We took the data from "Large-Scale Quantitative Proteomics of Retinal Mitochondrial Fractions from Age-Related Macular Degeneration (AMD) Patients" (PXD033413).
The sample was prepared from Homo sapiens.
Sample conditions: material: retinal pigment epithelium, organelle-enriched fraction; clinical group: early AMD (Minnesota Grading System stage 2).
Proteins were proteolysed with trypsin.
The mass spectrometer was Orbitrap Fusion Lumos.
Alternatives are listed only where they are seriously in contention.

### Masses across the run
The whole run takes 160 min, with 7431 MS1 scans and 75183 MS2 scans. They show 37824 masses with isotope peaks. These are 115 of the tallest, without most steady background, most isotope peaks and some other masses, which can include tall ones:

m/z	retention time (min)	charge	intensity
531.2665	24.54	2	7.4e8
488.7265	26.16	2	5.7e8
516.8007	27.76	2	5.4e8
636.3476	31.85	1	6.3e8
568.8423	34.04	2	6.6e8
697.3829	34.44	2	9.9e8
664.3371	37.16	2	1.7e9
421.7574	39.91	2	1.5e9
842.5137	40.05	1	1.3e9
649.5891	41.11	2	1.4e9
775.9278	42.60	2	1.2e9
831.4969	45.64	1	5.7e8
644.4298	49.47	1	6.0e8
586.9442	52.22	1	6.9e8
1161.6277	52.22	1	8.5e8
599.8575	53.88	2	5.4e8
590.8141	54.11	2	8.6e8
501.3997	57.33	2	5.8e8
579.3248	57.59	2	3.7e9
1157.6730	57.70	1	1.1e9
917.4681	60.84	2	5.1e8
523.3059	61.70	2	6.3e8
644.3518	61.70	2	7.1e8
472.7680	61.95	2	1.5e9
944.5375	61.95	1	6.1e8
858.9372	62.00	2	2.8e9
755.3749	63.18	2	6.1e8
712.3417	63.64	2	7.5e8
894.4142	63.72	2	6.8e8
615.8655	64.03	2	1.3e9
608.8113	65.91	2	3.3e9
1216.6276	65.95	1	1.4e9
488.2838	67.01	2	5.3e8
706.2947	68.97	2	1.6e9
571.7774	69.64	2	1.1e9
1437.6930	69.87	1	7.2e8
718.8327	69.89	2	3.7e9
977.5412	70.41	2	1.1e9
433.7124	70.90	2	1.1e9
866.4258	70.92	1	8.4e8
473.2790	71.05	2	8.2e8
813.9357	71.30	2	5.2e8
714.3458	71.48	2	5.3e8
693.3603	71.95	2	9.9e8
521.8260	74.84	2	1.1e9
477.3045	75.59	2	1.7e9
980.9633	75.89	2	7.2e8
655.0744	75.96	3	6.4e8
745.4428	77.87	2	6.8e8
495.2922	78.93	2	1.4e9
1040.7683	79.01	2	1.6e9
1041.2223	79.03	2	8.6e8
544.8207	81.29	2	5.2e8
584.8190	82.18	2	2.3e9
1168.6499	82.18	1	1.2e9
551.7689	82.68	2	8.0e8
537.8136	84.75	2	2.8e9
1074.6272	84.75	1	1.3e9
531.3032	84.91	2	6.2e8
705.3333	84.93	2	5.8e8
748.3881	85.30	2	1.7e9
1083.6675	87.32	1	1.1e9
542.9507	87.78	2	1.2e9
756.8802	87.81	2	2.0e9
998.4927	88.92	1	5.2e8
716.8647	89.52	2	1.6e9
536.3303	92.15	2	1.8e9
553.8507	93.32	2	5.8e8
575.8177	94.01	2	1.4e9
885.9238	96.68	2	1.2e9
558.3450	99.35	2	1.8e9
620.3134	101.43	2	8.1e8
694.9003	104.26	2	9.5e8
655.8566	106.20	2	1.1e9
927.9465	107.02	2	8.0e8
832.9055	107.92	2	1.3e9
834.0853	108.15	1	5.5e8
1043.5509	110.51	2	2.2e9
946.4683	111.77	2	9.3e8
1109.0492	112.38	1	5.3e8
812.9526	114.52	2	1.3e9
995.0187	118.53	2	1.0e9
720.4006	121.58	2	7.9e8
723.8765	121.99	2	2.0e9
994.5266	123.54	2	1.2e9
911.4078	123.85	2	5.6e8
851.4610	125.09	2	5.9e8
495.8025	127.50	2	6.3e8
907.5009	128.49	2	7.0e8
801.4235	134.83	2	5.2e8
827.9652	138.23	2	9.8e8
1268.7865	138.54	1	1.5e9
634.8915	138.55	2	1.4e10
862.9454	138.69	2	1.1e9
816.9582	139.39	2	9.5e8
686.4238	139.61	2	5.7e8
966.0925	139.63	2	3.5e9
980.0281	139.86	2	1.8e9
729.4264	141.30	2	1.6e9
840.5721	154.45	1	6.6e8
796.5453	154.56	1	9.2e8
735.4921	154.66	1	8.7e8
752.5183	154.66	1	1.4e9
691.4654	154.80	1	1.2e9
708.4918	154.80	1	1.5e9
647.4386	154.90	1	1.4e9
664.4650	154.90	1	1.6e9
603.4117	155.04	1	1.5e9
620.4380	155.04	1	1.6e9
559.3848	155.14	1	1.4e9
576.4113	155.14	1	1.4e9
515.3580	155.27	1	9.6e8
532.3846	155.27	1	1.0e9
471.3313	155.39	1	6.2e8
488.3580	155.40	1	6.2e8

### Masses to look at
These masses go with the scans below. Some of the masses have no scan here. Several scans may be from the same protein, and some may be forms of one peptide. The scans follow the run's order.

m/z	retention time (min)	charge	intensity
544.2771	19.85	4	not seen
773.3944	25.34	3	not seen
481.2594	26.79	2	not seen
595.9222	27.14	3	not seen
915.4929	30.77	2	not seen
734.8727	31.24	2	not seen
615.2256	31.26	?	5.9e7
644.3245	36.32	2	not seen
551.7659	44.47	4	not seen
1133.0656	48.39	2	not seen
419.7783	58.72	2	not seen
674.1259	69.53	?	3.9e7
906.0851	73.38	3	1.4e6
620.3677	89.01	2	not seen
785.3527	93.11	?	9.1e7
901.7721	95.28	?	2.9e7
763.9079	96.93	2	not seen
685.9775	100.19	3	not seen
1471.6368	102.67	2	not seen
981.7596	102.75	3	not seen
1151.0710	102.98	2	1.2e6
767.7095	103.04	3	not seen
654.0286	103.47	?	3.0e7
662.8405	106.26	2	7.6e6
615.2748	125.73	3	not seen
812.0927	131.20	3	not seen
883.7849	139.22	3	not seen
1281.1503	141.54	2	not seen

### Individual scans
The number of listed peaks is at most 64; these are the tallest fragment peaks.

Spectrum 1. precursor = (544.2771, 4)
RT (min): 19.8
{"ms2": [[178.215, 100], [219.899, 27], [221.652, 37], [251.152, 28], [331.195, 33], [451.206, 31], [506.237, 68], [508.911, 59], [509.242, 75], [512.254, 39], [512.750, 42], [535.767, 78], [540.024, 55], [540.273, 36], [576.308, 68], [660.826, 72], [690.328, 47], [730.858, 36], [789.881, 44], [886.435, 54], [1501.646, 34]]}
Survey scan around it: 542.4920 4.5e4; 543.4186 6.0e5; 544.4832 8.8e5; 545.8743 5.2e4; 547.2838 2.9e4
Assignments: 331.195 = y3, 512.254 = b9++, 540.024 = precursor-NH3++++, 540.273 = precursor-NH3++++ isotope, 576.308 = y10++, 730.858 = y13++, 789.881 = b14++, 886.435 = b8
Potential peptides: {"KRNDTVGDHPAQMQHKPSK": "90%"}
From: Consortin (CNST, Q6PJW8)

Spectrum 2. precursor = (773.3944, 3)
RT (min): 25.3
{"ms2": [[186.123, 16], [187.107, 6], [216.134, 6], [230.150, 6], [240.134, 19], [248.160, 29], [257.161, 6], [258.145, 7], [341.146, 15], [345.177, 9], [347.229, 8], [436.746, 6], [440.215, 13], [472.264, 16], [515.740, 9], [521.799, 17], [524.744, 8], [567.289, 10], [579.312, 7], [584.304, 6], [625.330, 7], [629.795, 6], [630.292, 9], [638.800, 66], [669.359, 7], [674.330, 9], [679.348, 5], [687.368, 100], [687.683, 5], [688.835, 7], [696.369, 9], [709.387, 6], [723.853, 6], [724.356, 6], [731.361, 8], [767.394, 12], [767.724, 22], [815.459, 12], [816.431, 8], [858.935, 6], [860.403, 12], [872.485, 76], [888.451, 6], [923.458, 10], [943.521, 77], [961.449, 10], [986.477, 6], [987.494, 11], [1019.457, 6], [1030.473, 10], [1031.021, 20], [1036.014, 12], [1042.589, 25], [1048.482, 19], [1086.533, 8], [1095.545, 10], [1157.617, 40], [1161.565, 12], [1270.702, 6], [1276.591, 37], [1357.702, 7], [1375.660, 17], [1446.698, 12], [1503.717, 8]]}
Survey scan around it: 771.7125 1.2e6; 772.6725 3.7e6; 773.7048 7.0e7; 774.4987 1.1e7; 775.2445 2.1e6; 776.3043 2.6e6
Assignments: 186.123 = int. GK, 216.134 = int. SK, 230.150 = a2, 240.134 = b2-H2O, 248.160 = y2, 257.161 = int. AGK, 258.145 = b2, 341.146 = int. PNE, 345.177 = b3, 347.229 = y3, 436.746 = y8++, 440.215 = int. PNEV, 472.264 = y9++, 515.740 = b9-H2O++, 521.799 = y10++, 524.744 = b9++, 579.312 = y11++, 584.304 = b5-H2O, 629.795 = b11-H2O++, 630.292 = b11-NH3++, 638.800 = b11++, 669.359 = y6-H2O, 687.368 = y6, 687.683 = y19+++, 723.853 = b13++, 724.356 = b13++ isotope, 731.361 = b6, 767.394 = precursor-H2O+++, 767.724 = precursor-NH3+++, 815.459 = y7, 858.935 = y16++, 860.403 = b7, 872.485 = y8, 923.458 = y17++, 943.521 = y9, 961.449 = b8, 986.477 = b18++, 1030.473 = b9-H2O, 1031.021 = y19++, 1036.014 = b19++, 1042.589 = y10, 1048.482 = b9, 1086.533 = b20++, 1095.545 = y20++, 1157.617 = y11, 1161.565 = b10, 1270.702 = y12, 1276.591 = b11, 1375.660 = b12, 1446.698 = b13, 1503.717 = b14
Potential peptides: {"KESKEEETSIDVAGKPNEVTK": "99%"}
From: Monocarboxylate transporter 1 (SLC16A1, P53985)

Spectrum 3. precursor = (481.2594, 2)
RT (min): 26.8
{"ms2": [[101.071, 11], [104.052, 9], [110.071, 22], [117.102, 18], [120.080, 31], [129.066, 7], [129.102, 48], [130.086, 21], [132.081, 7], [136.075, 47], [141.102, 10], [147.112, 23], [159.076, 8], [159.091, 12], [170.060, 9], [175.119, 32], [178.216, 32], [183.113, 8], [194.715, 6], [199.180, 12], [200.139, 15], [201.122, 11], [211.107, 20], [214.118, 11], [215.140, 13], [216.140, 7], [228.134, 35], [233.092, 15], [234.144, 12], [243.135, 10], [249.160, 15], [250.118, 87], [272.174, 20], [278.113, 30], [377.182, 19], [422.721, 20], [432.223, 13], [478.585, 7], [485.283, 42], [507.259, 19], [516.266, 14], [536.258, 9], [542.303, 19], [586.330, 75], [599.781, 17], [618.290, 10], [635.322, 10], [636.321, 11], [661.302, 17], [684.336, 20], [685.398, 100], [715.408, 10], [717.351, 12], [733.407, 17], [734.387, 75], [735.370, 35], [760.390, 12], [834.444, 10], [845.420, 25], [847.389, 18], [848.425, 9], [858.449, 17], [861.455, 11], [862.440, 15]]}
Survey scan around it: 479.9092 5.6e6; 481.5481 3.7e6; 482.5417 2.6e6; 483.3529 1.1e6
Assignments: 101.071 = imm. Q, 129.102 = y1-H2O, 130.086 = y1-NH3, 147.112 = y1, 200.139 = a2, 211.107 = b2-NH3, 228.134 = b2, 234.144 = y2, 422.721 = y7-H2O++, 507.259 = y4, 618.290 = y5-NH3, 635.322 = y5, 717.351 = y6-NH3, 734.387 = y6, 845.420 = y7-NH3, 862.440 = y7
Potential peptides: {"VQVQC[Carbamidomethyl]LSK": "99%"}
From: Sortilin-related receptor (SORL1, Q92673)

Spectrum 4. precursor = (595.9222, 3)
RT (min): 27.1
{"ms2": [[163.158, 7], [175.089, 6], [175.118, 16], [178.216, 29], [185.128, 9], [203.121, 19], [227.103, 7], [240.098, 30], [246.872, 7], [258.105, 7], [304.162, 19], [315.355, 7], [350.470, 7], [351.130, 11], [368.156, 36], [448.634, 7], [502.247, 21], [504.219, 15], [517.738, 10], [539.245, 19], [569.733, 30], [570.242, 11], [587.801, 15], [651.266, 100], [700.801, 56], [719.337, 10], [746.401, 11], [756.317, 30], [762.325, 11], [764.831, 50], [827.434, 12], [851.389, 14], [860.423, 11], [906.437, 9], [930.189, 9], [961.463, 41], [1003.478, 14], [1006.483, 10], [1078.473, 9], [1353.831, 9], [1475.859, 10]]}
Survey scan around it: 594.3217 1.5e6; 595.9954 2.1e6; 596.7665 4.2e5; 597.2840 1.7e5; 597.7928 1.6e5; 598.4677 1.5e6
Assignments: 175.118 = y1, 240.098 = b2-H2O, 258.105 = b2, 304.162 = y2, 368.156 = b3-H2O, 569.733 = y8++, 651.266 = y9++, 700.801 = y10++, 756.317 = y11-NH3++, 764.831 = y11++
Potential peptides: {"EQQVYC[Carbamidomethyl]EEMREER": "99%"}
From: Mitofusin-2 (MFN2, O95140)

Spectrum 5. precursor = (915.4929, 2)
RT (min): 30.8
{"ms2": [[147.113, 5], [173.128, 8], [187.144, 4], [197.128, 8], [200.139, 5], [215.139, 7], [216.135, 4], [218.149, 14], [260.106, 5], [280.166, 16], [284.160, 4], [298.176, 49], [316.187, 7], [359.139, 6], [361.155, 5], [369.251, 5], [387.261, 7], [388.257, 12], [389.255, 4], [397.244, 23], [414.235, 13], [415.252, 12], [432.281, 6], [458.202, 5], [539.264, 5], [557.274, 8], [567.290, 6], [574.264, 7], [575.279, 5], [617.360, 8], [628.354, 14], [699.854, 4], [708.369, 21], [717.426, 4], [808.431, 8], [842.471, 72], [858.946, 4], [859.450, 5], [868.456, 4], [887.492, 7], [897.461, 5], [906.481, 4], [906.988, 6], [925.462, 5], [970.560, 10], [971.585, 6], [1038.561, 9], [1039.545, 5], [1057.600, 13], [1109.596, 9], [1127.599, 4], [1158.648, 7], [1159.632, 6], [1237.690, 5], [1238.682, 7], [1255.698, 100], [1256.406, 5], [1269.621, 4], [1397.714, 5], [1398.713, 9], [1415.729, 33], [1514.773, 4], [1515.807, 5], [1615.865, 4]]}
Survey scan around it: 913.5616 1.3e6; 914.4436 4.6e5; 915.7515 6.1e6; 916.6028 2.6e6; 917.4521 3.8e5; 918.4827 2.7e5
Assignments: 147.113 = y1, 187.144 = a2, 197.128 = b2-H2O, 200.139 = y2-H2O, 215.139 = b2, 216.135 = int. SK, 218.149 = y2, 260.106 = int. VC[Carbamidomethyl], 298.176 = b3-H2O, 316.187 = b3, 359.139 = int. C[Carbamidomethyl]PT, 361.155 = int. TVC[Carbamidomethyl], 387.261 = a4, 388.257 = y4, 397.244 = b4-H2O, 414.235 = int. PTSK, 415.252 = b4, 557.274 = b5-H2O, 575.279 = b5, 617.360 = y6, 628.354 = y12++, 699.854 = y13-NH3++, 708.369 = y13++, 808.431 = y15++, 842.471 = y8, 858.946 = y16++, 859.450 = y16++ isotope, 906.481 = precursor-H2O++, 906.988 = precursor-NH3++, 970.560 = y9, 1057.600 = y10, 1158.648 = y11, 1237.690 = y12-H2O, 1238.682 = y12-NH3, 1255.698 = y12, 1397.714 = y13-H2O, 1398.713 = y13-NH3, 1415.729 = y13
Potential peptides: {"LTTVC[Carbamidomethyl]PTSKPQTQGLAK": "99%"}
From: Proto-oncogene tyrosine-protein kinase Src (SRC, P12931)

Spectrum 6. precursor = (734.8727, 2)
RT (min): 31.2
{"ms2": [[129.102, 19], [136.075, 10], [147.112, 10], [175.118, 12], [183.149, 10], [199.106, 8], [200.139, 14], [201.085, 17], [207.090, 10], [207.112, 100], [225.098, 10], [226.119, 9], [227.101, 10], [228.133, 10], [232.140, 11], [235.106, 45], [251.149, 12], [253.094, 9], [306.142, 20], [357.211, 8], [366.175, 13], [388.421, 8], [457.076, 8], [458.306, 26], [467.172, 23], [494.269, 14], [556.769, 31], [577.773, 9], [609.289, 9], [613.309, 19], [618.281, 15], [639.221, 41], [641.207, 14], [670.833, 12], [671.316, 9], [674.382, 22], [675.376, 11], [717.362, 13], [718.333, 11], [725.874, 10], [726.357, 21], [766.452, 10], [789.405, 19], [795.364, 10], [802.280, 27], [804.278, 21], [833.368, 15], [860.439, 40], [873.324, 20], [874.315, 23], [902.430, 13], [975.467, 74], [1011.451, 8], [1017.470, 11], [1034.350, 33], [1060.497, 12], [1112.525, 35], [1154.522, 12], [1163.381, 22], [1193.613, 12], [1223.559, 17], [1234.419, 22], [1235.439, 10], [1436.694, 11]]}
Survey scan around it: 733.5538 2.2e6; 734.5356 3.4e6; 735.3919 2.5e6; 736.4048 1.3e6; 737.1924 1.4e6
Assignments: 175.118 = y1, 226.119 = b2-H2O, 227.101 = b2-NH3, 232.140 = y2, 357.211 = b3, 366.175 = int. DLH, 458.306 = y4, 494.269 = b4, 556.769 = y10++, 609.289 = b5, 613.309 = y11++, 670.833 = y12++, 674.382 = y6, 725.874 = precursor-H2O++, 726.357 = precursor-NH3++, 789.405 = y7, 795.364 = b7, 860.439 = y8, 975.467 = y9, 1112.525 = y10
Potential peptides: {"KDLHDAN[Deamidated]TDLIGR": "99%"}
From: Monocarboxylate transporter 1 (SLC16A1, P53985)

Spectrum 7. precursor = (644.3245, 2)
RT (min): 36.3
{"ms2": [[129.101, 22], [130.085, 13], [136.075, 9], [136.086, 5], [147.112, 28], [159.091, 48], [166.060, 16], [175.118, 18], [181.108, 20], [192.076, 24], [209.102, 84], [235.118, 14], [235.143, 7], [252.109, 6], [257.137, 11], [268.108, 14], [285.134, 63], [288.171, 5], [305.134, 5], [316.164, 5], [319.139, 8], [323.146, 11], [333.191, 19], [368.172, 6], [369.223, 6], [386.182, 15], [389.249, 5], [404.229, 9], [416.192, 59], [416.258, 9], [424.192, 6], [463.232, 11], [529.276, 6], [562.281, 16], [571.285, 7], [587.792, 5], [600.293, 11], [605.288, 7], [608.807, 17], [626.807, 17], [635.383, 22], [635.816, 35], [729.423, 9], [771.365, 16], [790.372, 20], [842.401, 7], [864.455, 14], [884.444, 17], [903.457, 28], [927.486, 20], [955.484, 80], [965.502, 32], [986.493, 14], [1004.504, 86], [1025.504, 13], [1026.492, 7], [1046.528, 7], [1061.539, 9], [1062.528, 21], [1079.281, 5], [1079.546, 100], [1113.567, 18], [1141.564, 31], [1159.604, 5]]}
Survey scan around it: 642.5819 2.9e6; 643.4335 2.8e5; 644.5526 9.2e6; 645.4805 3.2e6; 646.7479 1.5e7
Assignments: 175.118 = y1, 181.108 = a2, 209.102 = b2, 305.134 = b3-H2O, 323.146 = b3, 389.249 = y3, 424.192 = b4, 600.293 = y10-NH3++, 608.807 = y10++, 635.383 = y5, 635.816 = precursor-NH3++, 864.455 = y7, 965.502 = y8, 1061.539 = y9-H2O, 1079.546 = y9
Potential peptides: {"AHNTNDFVTLR": "99%"}
From: Sortilin-related receptor (SORL1, Q92673)
Likely interfering peptide: IQERDELAWK/2 at m/z 644.34, with 147.112 = y1, 333.191 = y2, 404.229 = y3, 771.365 = b6, 884.444 = b7, 955.484 = b8, 1046.528 = y8, 1141.564 = b9

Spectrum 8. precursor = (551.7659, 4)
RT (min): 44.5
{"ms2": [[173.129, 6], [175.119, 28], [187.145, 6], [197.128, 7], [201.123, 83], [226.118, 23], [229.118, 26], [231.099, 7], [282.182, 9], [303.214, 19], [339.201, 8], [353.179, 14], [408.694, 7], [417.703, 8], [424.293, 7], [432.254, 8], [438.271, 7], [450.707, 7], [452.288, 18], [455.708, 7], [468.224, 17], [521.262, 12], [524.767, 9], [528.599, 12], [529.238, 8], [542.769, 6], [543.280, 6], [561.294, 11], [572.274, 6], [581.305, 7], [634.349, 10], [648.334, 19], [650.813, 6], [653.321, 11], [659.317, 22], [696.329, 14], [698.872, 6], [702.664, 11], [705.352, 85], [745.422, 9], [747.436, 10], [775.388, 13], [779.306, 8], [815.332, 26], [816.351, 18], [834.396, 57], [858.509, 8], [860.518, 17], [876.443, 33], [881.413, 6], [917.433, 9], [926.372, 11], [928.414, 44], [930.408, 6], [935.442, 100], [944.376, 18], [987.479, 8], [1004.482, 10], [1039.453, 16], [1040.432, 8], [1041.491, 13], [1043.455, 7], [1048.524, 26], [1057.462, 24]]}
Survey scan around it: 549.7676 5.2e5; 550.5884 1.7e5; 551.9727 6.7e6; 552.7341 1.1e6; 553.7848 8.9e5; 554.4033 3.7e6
Assignments: 175.119 = y1, 201.123 = a2, 229.118 = b2, 231.099 = int. TE, 303.214 = y2, 353.179 = y6++, 408.694 = y7-H2O++, 417.703 = y7++, 432.254 = y3, 468.224 = y8++, 524.767 = y9++, 561.294 = y4, 581.305 = y10++, 648.334 = y5, 659.317 = y18+++, 705.352 = y6, 834.396 = y7, 917.433 = y8-H2O, 935.442 = y8, 1048.524 = y9
Potential peptides: {"VEGTDGHEAFLLTEGSEEKR": "99%"}
From: Mitofusin-2 (MFN2, O95140)

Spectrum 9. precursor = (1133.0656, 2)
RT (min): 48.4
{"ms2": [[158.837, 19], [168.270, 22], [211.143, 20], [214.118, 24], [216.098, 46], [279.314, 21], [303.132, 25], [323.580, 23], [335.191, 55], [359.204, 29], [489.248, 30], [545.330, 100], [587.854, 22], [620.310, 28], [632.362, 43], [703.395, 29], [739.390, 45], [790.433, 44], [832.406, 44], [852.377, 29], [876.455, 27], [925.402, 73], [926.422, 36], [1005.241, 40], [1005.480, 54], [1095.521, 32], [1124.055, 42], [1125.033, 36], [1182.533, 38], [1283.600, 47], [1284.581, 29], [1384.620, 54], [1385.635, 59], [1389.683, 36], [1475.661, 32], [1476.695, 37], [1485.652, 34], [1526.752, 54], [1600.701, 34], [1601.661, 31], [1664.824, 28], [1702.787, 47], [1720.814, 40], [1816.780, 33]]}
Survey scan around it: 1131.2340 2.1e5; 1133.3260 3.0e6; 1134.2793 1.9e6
Assignments: 211.143 = int. PL, 214.118 = b2, 335.191 = y3, 489.248 = b4, 545.330 = y5, 632.362 = y6, 703.395 = y7, 739.390 = b6, 790.433 = y8, 832.406 = y16++, 852.377 = b16-NH3++, 876.455 = b7, 1005.480 = b8, 1124.055 = precursor-H2O++, 1389.683 = y14, 1526.752 = y15, 1702.787 = b16-H2O, 1720.814 = b16
Potential peptides: {"VNFQIHHEGGENISASPLTSK": "99%"}
From: NBAS subunit of NRZ tethering complex (NBAS, A2RRP1)

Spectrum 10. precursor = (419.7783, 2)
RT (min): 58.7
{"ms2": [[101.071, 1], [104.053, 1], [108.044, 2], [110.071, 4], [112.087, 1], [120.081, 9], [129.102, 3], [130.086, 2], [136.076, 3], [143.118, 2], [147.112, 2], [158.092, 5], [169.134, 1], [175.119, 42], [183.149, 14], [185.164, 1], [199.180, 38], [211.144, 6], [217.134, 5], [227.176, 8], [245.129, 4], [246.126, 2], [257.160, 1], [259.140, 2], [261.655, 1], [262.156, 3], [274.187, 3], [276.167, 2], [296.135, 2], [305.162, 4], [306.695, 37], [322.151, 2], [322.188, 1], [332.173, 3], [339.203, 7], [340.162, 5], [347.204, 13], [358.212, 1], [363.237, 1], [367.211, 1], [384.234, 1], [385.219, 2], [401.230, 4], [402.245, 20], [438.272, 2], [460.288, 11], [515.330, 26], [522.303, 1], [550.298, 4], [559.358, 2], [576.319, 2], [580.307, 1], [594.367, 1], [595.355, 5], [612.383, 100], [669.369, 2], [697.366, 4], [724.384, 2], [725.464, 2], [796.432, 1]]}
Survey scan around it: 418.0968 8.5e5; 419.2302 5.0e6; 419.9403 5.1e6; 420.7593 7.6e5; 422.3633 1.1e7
Assignments: 101.071 = imm. Q, 112.087 = imm. R-NH3, 158.092 = y1-NH3, 175.119 = y1, 183.149 = int. LP-CO, 199.180 = a2, 211.144 = int. LP, 227.176 = b2, 257.160 = y2-NH3, 274.187 = y2, 306.695 = y5++, 339.203 = int. PLQ, 363.237 = y6++, 384.234 = y3-H2O, 385.219 = y3-NH3, 402.245 = y3, 438.272 = int. PLQV, 515.330 = y4, 595.355 = y5-NH3, 612.383 = y5, 725.464 = y6
Potential peptides: {"ILPLQVR": "85%", "LLPLQVR": "15%"}
I/L variants: identical fragment masses.
From: NBAS subunit of NRZ tethering complex (NBAS, A2RRP1) (or a close relative)
Likely interfering peptide: TTHPLFVIATR/3 at m/z 419.24, with 276.167 = y2, 340.162 = b3, 347.204 = y3, 460.288 = y4, 550.298 = b5, 559.358 = y5, 697.366 = b6, 796.432 = b7

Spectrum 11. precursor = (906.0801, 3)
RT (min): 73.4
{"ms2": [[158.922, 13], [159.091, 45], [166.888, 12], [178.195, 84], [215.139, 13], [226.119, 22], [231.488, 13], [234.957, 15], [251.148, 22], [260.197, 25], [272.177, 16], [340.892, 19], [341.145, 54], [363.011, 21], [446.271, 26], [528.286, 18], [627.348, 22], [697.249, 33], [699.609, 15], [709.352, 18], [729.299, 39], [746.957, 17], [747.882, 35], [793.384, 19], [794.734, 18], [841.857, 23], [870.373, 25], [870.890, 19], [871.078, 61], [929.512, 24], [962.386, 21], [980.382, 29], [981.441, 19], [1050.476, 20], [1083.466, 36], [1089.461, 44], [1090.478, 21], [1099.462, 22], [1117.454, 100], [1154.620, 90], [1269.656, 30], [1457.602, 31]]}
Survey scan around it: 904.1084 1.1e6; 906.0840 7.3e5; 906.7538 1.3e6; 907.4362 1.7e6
Assignments: -
Potential peptides: not identified

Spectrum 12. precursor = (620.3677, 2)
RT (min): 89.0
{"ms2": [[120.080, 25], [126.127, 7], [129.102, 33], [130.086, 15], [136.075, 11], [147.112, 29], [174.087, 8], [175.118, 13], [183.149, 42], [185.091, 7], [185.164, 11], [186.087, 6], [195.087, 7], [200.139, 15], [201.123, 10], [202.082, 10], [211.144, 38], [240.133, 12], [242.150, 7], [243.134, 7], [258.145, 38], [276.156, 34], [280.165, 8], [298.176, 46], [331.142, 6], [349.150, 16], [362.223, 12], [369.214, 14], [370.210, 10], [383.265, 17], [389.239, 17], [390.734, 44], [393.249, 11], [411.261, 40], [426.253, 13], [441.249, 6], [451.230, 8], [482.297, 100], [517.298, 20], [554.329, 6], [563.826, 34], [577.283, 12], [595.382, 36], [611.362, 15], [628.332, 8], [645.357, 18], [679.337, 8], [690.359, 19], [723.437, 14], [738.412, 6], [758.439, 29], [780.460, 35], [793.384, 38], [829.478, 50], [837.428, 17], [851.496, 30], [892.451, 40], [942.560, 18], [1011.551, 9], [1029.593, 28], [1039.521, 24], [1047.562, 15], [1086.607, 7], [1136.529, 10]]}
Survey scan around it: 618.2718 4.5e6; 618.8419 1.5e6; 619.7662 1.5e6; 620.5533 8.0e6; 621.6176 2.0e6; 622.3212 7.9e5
Assignments: 129.102 = y1-H2O, 130.086 = y1-NH3, 147.112 = y1, 200.139 = a2, 258.145 = y2-H2O, 276.156 = y2, 389.239 = y3, 390.734 = b7++, 426.253 = b8++, 611.362 = precursor-H2O++, 780.460 = b7, 851.496 = b8
Potential peptides: {"NLKEVVPAIEK": "55%", "KPLAGVADVLEK": "5%"}
Different peptides fit this precursor.
From: Transcription factor SOX-13 (SOX13, Q9UN79), if the peptide is right

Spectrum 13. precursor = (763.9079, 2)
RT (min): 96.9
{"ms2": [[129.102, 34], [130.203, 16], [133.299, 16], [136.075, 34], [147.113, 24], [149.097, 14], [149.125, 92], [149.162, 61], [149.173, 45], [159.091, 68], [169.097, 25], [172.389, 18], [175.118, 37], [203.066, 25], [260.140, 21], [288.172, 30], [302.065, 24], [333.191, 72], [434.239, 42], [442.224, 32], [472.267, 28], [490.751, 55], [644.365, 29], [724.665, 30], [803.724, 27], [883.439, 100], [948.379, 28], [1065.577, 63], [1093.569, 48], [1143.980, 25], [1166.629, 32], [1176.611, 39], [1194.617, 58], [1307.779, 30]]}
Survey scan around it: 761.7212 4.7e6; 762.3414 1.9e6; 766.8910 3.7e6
Assignments: 129.102 = y1-H2O, 147.113 = y1, 159.091 = imm. W, 169.097 = b2, 288.172 = a3, 333.191 = y2, 434.239 = y3, 442.224 = b8++, 472.267 = b4, 490.751 = b9++, 883.439 = b8, 1065.577 = a10, 1093.569 = b10, 1166.629 = a11, 1176.611 = b11-H2O, 1194.617 = b11
Potential peptides: {"PAFRPEANPLTWK": "99%"}
From: Alpha-aminoadipic semialdehyde synthase, mitochondrial (AASS, Q9UDR5)

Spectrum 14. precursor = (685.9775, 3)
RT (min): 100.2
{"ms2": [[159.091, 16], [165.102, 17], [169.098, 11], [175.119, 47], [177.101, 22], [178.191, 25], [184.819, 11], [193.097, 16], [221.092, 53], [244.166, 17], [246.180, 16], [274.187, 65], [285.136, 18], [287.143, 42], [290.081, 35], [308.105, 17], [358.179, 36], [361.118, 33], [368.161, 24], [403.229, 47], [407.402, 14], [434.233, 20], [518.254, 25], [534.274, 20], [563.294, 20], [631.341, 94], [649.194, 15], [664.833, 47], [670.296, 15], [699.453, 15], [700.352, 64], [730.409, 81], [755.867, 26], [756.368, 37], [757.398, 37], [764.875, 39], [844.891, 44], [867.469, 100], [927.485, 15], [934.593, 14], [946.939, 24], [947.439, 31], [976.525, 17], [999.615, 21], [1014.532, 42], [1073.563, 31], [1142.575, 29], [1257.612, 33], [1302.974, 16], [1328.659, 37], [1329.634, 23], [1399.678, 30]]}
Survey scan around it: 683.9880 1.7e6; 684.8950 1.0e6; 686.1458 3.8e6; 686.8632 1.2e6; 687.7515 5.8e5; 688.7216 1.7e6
Assignments: 175.119 = y1, 193.097 = a2, 221.092 = b2, 274.187 = y2, 285.136 = int. FH, 290.081 = int. C[Carbamidomethyl]E, 308.105 = int. FC[Carbamidomethyl], 361.118 = int. C[Carbamidomethyl]EA, 368.161 = b3, 403.229 = y3, 434.233 = y7++, 518.254 = y4, 563.294 = y9-NH3++, 631.341 = y5, 664.833 = y11++, 700.352 = y12++, 730.409 = y6, 755.867 = y13-H2O++, 756.368 = y13-NH3++, 764.875 = y13++, 844.891 = y14++, 867.469 = y7, 946.939 = y16++, 947.439 = y16++ isotope, 1014.532 = y8, 1257.612 = y10, 1328.659 = y11, 1399.678 = y12
Potential peptides: {"YGFC[Carbamidomethyl]EAADQFHVLDEVR": "99%"}
From: Complement component C8 gamma chain (C8G, P07360)

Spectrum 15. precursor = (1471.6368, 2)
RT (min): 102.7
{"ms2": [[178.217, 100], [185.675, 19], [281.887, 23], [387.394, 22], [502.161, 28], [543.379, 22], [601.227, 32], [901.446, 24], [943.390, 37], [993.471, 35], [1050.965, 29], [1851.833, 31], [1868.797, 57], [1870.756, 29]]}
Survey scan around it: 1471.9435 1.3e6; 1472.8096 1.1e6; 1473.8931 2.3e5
Assignments: 502.161 = b4, 601.227 = b5, 943.390 = b9-H2O, 993.471 = y8, 1868.797 = y16
Potential peptides: {"C[Carbamidomethyl]PEDVSSSVLPSGDLMC[Carbamidomethyl]DC[Carbamidomethyl]PQGYQLK": "60%"}
From: Sortilin-related receptor (SORL1, Q92673), if the peptide is right

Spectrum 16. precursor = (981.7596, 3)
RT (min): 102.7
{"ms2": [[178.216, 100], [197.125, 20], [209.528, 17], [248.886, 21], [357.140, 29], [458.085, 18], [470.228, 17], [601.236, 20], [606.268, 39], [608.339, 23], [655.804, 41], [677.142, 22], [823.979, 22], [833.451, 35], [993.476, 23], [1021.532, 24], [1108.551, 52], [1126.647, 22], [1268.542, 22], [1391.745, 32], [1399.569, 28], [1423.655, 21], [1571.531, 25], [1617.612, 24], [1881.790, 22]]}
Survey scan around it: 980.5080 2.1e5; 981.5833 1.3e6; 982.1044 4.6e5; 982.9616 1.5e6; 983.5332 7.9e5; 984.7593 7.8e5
Assignments: 357.140 = int. PSGD, 470.228 = int. PSGDL, 601.236 = b5, 608.339 = y5, 833.451 = y7, 993.476 = y8, 1268.542 = y10, 1399.569 = y11
Potential peptides: {"C[Carbamidomethyl]PEDVSSSVLPSGDLMC[Carbamidomethyl]DC[Carbamidomethyl]PQGYQLK as its M+1 isotope": "60%"}
From: Sortilin-related receptor (SORL1, Q92673), if the peptide is right

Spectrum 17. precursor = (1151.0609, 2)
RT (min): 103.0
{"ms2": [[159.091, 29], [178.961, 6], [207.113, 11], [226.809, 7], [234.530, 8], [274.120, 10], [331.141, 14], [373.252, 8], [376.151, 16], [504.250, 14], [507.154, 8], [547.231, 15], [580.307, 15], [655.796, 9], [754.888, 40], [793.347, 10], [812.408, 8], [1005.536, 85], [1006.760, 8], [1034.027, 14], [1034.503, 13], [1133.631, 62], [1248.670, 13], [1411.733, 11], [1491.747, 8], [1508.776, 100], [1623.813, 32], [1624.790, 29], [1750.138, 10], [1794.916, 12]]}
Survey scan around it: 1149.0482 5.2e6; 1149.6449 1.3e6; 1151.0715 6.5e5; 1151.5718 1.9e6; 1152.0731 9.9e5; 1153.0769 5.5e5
Assignments: 159.091 = imm. W, 207.113 = a2, 274.120 = int. SW, 331.141 = int. SWG, 376.151 = int. DPY, 547.231 = b5-H2O, 580.307 = y4, 754.888 = y12++, 793.347 = b7, 812.408 = y13++, 1005.536 = y8, 1034.027 = y17++, 1133.631 = y9, 1248.670 = y10, 1411.733 = y11, 1491.747 = y12-NH3, 1508.776 = y12, 1623.813 = y13
Potential peptides: {"SFSWGIDPYDKPNTIYIER": "90%"}
From: Sortilin-related receptor (SORL1, Q92673)

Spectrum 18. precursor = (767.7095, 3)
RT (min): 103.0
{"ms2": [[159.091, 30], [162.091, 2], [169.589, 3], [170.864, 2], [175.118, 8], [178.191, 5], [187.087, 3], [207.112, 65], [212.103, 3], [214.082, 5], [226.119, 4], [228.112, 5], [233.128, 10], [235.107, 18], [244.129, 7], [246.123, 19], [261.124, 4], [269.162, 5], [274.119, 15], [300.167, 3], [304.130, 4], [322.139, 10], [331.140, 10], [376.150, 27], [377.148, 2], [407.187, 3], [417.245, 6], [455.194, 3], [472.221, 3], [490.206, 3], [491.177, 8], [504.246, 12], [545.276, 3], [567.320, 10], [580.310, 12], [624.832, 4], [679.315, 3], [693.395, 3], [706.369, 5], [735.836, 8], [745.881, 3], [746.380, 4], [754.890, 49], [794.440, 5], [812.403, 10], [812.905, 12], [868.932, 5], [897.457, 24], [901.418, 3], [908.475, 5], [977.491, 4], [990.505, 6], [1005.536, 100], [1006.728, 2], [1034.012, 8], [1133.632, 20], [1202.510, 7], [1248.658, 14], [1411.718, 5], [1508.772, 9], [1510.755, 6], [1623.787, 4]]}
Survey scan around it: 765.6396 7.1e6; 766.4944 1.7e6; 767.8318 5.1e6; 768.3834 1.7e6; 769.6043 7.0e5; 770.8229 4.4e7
The same neutral mass as scan 17, at another charge and at about the same time. Recurring here: scan 17's y9, y10, y11, y12, y12++, y13, y13++ and y17++.
Assignments: 159.091 = imm. W, 175.118 = y1, 207.112 = a2, 212.103 = int. PN, 233.128 = int. PY-CO, 235.107 = b2, 244.129 = int. DK, 246.123 = int. SW-CO, 261.124 = int. PY, 274.119 = int. SW, 304.130 = b3-H2O, 322.139 = b3, 331.140 = int. SWG, 376.150 = int. DPY, 417.245 = y3, 472.221 = int. WGID, 490.206 = b4-H2O, 491.177 = int. DPYD, 504.246 = int. PYDK, 567.320 = y9++, 580.310 = y4, 624.832 = y10++, 693.395 = y5, 706.369 = y11++, 745.881 = y12-H2O++, 746.380 = y12-NH3++, 754.890 = y12++, 794.440 = y6, 812.403 = y13++, 812.905 = y13++ isotope, 897.457 = y15++, 908.475 = y7, 1005.536 = y8, 1034.012 = y17++, 1133.632 = y9, 1248.658 = y10, 1411.718 = y11, 1508.772 = y12, 1623.787 = y13
Potential peptides: {"SFSWGIDPYDKPNTIYIER": "99%"}
From: Sortilin-related receptor (SORL1, Q92673)

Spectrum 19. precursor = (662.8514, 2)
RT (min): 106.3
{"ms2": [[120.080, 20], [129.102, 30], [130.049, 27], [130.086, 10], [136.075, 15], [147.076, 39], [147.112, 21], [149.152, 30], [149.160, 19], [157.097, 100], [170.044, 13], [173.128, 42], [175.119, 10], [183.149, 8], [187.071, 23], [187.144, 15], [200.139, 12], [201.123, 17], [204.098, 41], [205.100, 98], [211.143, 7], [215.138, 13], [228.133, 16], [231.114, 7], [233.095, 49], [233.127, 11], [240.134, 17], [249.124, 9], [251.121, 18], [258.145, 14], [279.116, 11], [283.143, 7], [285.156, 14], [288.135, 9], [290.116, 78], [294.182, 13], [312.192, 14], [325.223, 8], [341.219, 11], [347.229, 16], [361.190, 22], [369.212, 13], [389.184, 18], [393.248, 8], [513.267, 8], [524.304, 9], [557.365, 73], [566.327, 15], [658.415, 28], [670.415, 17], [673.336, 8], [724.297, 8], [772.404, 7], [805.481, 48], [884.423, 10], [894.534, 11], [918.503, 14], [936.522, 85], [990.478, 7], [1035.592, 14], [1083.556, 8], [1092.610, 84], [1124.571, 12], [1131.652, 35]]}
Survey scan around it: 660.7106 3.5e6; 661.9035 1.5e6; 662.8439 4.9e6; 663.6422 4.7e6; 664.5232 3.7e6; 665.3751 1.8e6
Assignments: 120.080 = imm. F, 129.102 = y1-H2O, 130.086 = y1-NH3, 147.112 = y1, 157.097 = int. GV, 173.128 = int. TV-CO, 183.149 = int. PL-CO, 187.144 = int. LT-CO, 201.123 = int. TV, 205.100 = a2, 211.143 = int. PL, 215.138 = int. LT, 231.114 = int. VM, 233.095 = b2, 249.124 = int. FT, 251.121 = int. MF-CO, 279.116 = int. MF, 288.135 = int. MGV, 290.116 = b3, 294.182 = int. TPL-H2O, 312.192 = int. TPL, 347.229 = y3, 361.190 = a4, 389.184 = b4, 557.365 = y5, 658.415 = y6, 805.481 = y7, 918.503 = y8-H2O, 936.522 = y8, 1035.592 = y9, 1092.610 = y10
Potential peptides: {"TMGVMFTPLTVK": "99%"}
From: Eukaryotic translation initiation factor 3 subunit F (EIF3F, O00303)

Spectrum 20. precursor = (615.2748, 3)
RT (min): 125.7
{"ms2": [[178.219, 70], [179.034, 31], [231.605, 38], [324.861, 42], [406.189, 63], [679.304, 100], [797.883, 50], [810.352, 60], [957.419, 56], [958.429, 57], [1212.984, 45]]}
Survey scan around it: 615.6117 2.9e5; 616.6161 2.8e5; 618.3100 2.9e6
Assignments: 406.189 = y3, 679.304 = y5, 810.352 = y6, 957.419 = y7, 958.429 = y7 isotope
Potential peptides: {"ESQNVESIFMC[Carbamidomethyl]LAC[Carbamidomethyl]R": "90%"}
From: Ras-related protein Rab-33A (RAB33A, Q14088)

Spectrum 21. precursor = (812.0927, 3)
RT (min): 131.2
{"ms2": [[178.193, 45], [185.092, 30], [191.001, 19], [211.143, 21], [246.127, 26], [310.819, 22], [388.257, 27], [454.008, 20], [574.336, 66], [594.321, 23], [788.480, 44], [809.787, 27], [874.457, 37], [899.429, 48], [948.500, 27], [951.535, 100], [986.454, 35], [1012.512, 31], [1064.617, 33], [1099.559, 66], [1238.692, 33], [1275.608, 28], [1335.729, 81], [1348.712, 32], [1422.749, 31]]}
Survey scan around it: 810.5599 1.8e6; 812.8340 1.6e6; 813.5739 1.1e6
Assignments: 185.092 = int. SP, 211.143 = b2, 388.257 = y3, 574.336 = y4, 788.480 = y6, 899.429 = b8, 951.535 = y7, 1012.512 = b9, 1064.617 = y8, 1099.559 = b10, 1238.692 = y10, 1335.729 = y11, 1422.749 = y12
Potential peptides: {"IPEKDGQMLSPSSLYTIWLQK": "99%"}
From: NBAS subunit of NRZ tethering complex (NBAS, A2RRP1)

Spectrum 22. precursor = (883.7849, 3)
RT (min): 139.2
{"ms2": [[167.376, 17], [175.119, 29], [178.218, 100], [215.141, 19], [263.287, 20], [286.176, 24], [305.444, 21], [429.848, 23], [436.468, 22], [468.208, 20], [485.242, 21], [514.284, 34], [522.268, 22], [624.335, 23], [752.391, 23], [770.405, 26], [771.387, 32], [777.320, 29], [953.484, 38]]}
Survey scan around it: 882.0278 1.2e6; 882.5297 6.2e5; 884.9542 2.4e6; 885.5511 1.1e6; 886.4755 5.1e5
Assignments: -
Potential peptides: no peptide assigned

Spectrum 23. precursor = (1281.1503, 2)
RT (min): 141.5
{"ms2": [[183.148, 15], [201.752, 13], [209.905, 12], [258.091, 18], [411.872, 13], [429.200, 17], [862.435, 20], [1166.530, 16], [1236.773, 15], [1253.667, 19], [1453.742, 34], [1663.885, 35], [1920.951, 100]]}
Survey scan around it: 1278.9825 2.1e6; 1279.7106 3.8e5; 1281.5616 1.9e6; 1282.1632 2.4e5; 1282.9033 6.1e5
Assignments: 258.091 = int. PC[Carbamidomethyl], 429.200 = b4, 1253.667 = y10, 1453.742 = y12, 1663.885 = y14, 1920.951 = y16
Potential peptides: {"LEGELVPC[Carbamidomethyl]PLAEENEFILYAVR": "60%"}
From: Sortilin-related receptor (SORL1, Q92673), if the peptide is right

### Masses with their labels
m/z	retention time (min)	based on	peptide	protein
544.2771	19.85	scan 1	KRNDTVGDHPAQMQHKPSK	CNST
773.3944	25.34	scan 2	KESKEEETSIDVAGKPNEVTK	SLC16A1
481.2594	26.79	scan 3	VQVQC[Carbamidomethyl]LSK	SORL1
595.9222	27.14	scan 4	EQQVYC[Carbamidomethyl]EEMREER	MFN2
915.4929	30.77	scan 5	LTTVC[Carbamidomethyl]PTSKPQTQGLAK	SRC
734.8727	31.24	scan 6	KDLHDAN[Deamidated]TDLIGR	SLC16A1
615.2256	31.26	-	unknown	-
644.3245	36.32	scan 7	AHNTNDFVTLR	SORL1
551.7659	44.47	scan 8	VEGTDGHEAFLLTEGSEEKR	MFN2
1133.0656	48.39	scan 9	VNFQIHHEGGENISASPLTSK	NBAS
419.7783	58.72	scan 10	ILPLQVR	NBAS (or a close relative)
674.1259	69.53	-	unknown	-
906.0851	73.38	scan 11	unknown	-
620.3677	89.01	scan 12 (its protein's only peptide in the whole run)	NLKEVVPAIEK (uncertain)	SOX13, if the peptide is right (rests on one peptide)
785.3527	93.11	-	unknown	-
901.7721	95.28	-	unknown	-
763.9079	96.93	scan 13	PAFRPEANPLTWK	AASS
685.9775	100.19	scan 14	YGFC[Carbamidomethyl]EAADQFHVLDEVR	C8G
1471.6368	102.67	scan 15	C[Carbamidomethyl]PEDVSSSVLPSGDLMC[Carbamidomethyl]DC[Carbamidomethyl]PQGYQLK (uncertain)	SORL1, if the peptide is right
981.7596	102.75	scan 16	C[Carbamidomethyl]PEDVSSSVLPSGDLMC[Carbamidomethyl]DC[Carbamidomethyl]PQGYQLK as its M+1 isotope (uncertain)	SORL1, if the peptide is right
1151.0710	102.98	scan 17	SFSWGIDPYDKPNTIYIER	SORL1
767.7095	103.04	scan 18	SFSWGIDPYDKPNTIYIER	SORL1
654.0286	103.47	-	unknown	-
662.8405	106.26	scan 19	TMGVMFTPLTVK	EIF3F
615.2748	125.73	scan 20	ESQNVESIFMC[Carbamidomethyl]LAC[Carbamidomethyl]R	RAB33A
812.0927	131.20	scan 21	IPEKDGQMLSPSSLYTIWLQK	NBAS
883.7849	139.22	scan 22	unknown	-
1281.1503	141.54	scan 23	LEGELVPC[Carbamidomethyl]PLAEENEFILYAVR (uncertain)	SORL1, if the peptide is right

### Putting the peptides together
- Scans 2 and 6: 2 peptides of Monocarboxylate transporter 1 (SLC16A1, P53985). These scans cover residues 224-236 and 459-479 of its 500 residues.
- Scans 3, 7, 17 and 18: 3 peptides of Sortilin-related receptor (SORL1, Q92673). These scans cover residues 250-268 and 1627-1645 of its 2214 residues. Scans 15, 16 and 23 may belong here too.
- Scans 4 and 8: 2 peptides of Mitofusin-2 (MFN2, O95140). These scans cover residues 136-155 and 385-397 of its 757 residues.
- Scans 9, 10 and 21: 3 peptides of NBAS subunit of NRZ tethering complex (NBAS, A2RRP1). These scans cover residues 1230-1236, 1369-1389 and 1833-1853 of its 2371 residues. 1 of the peptides could also come from a close relative.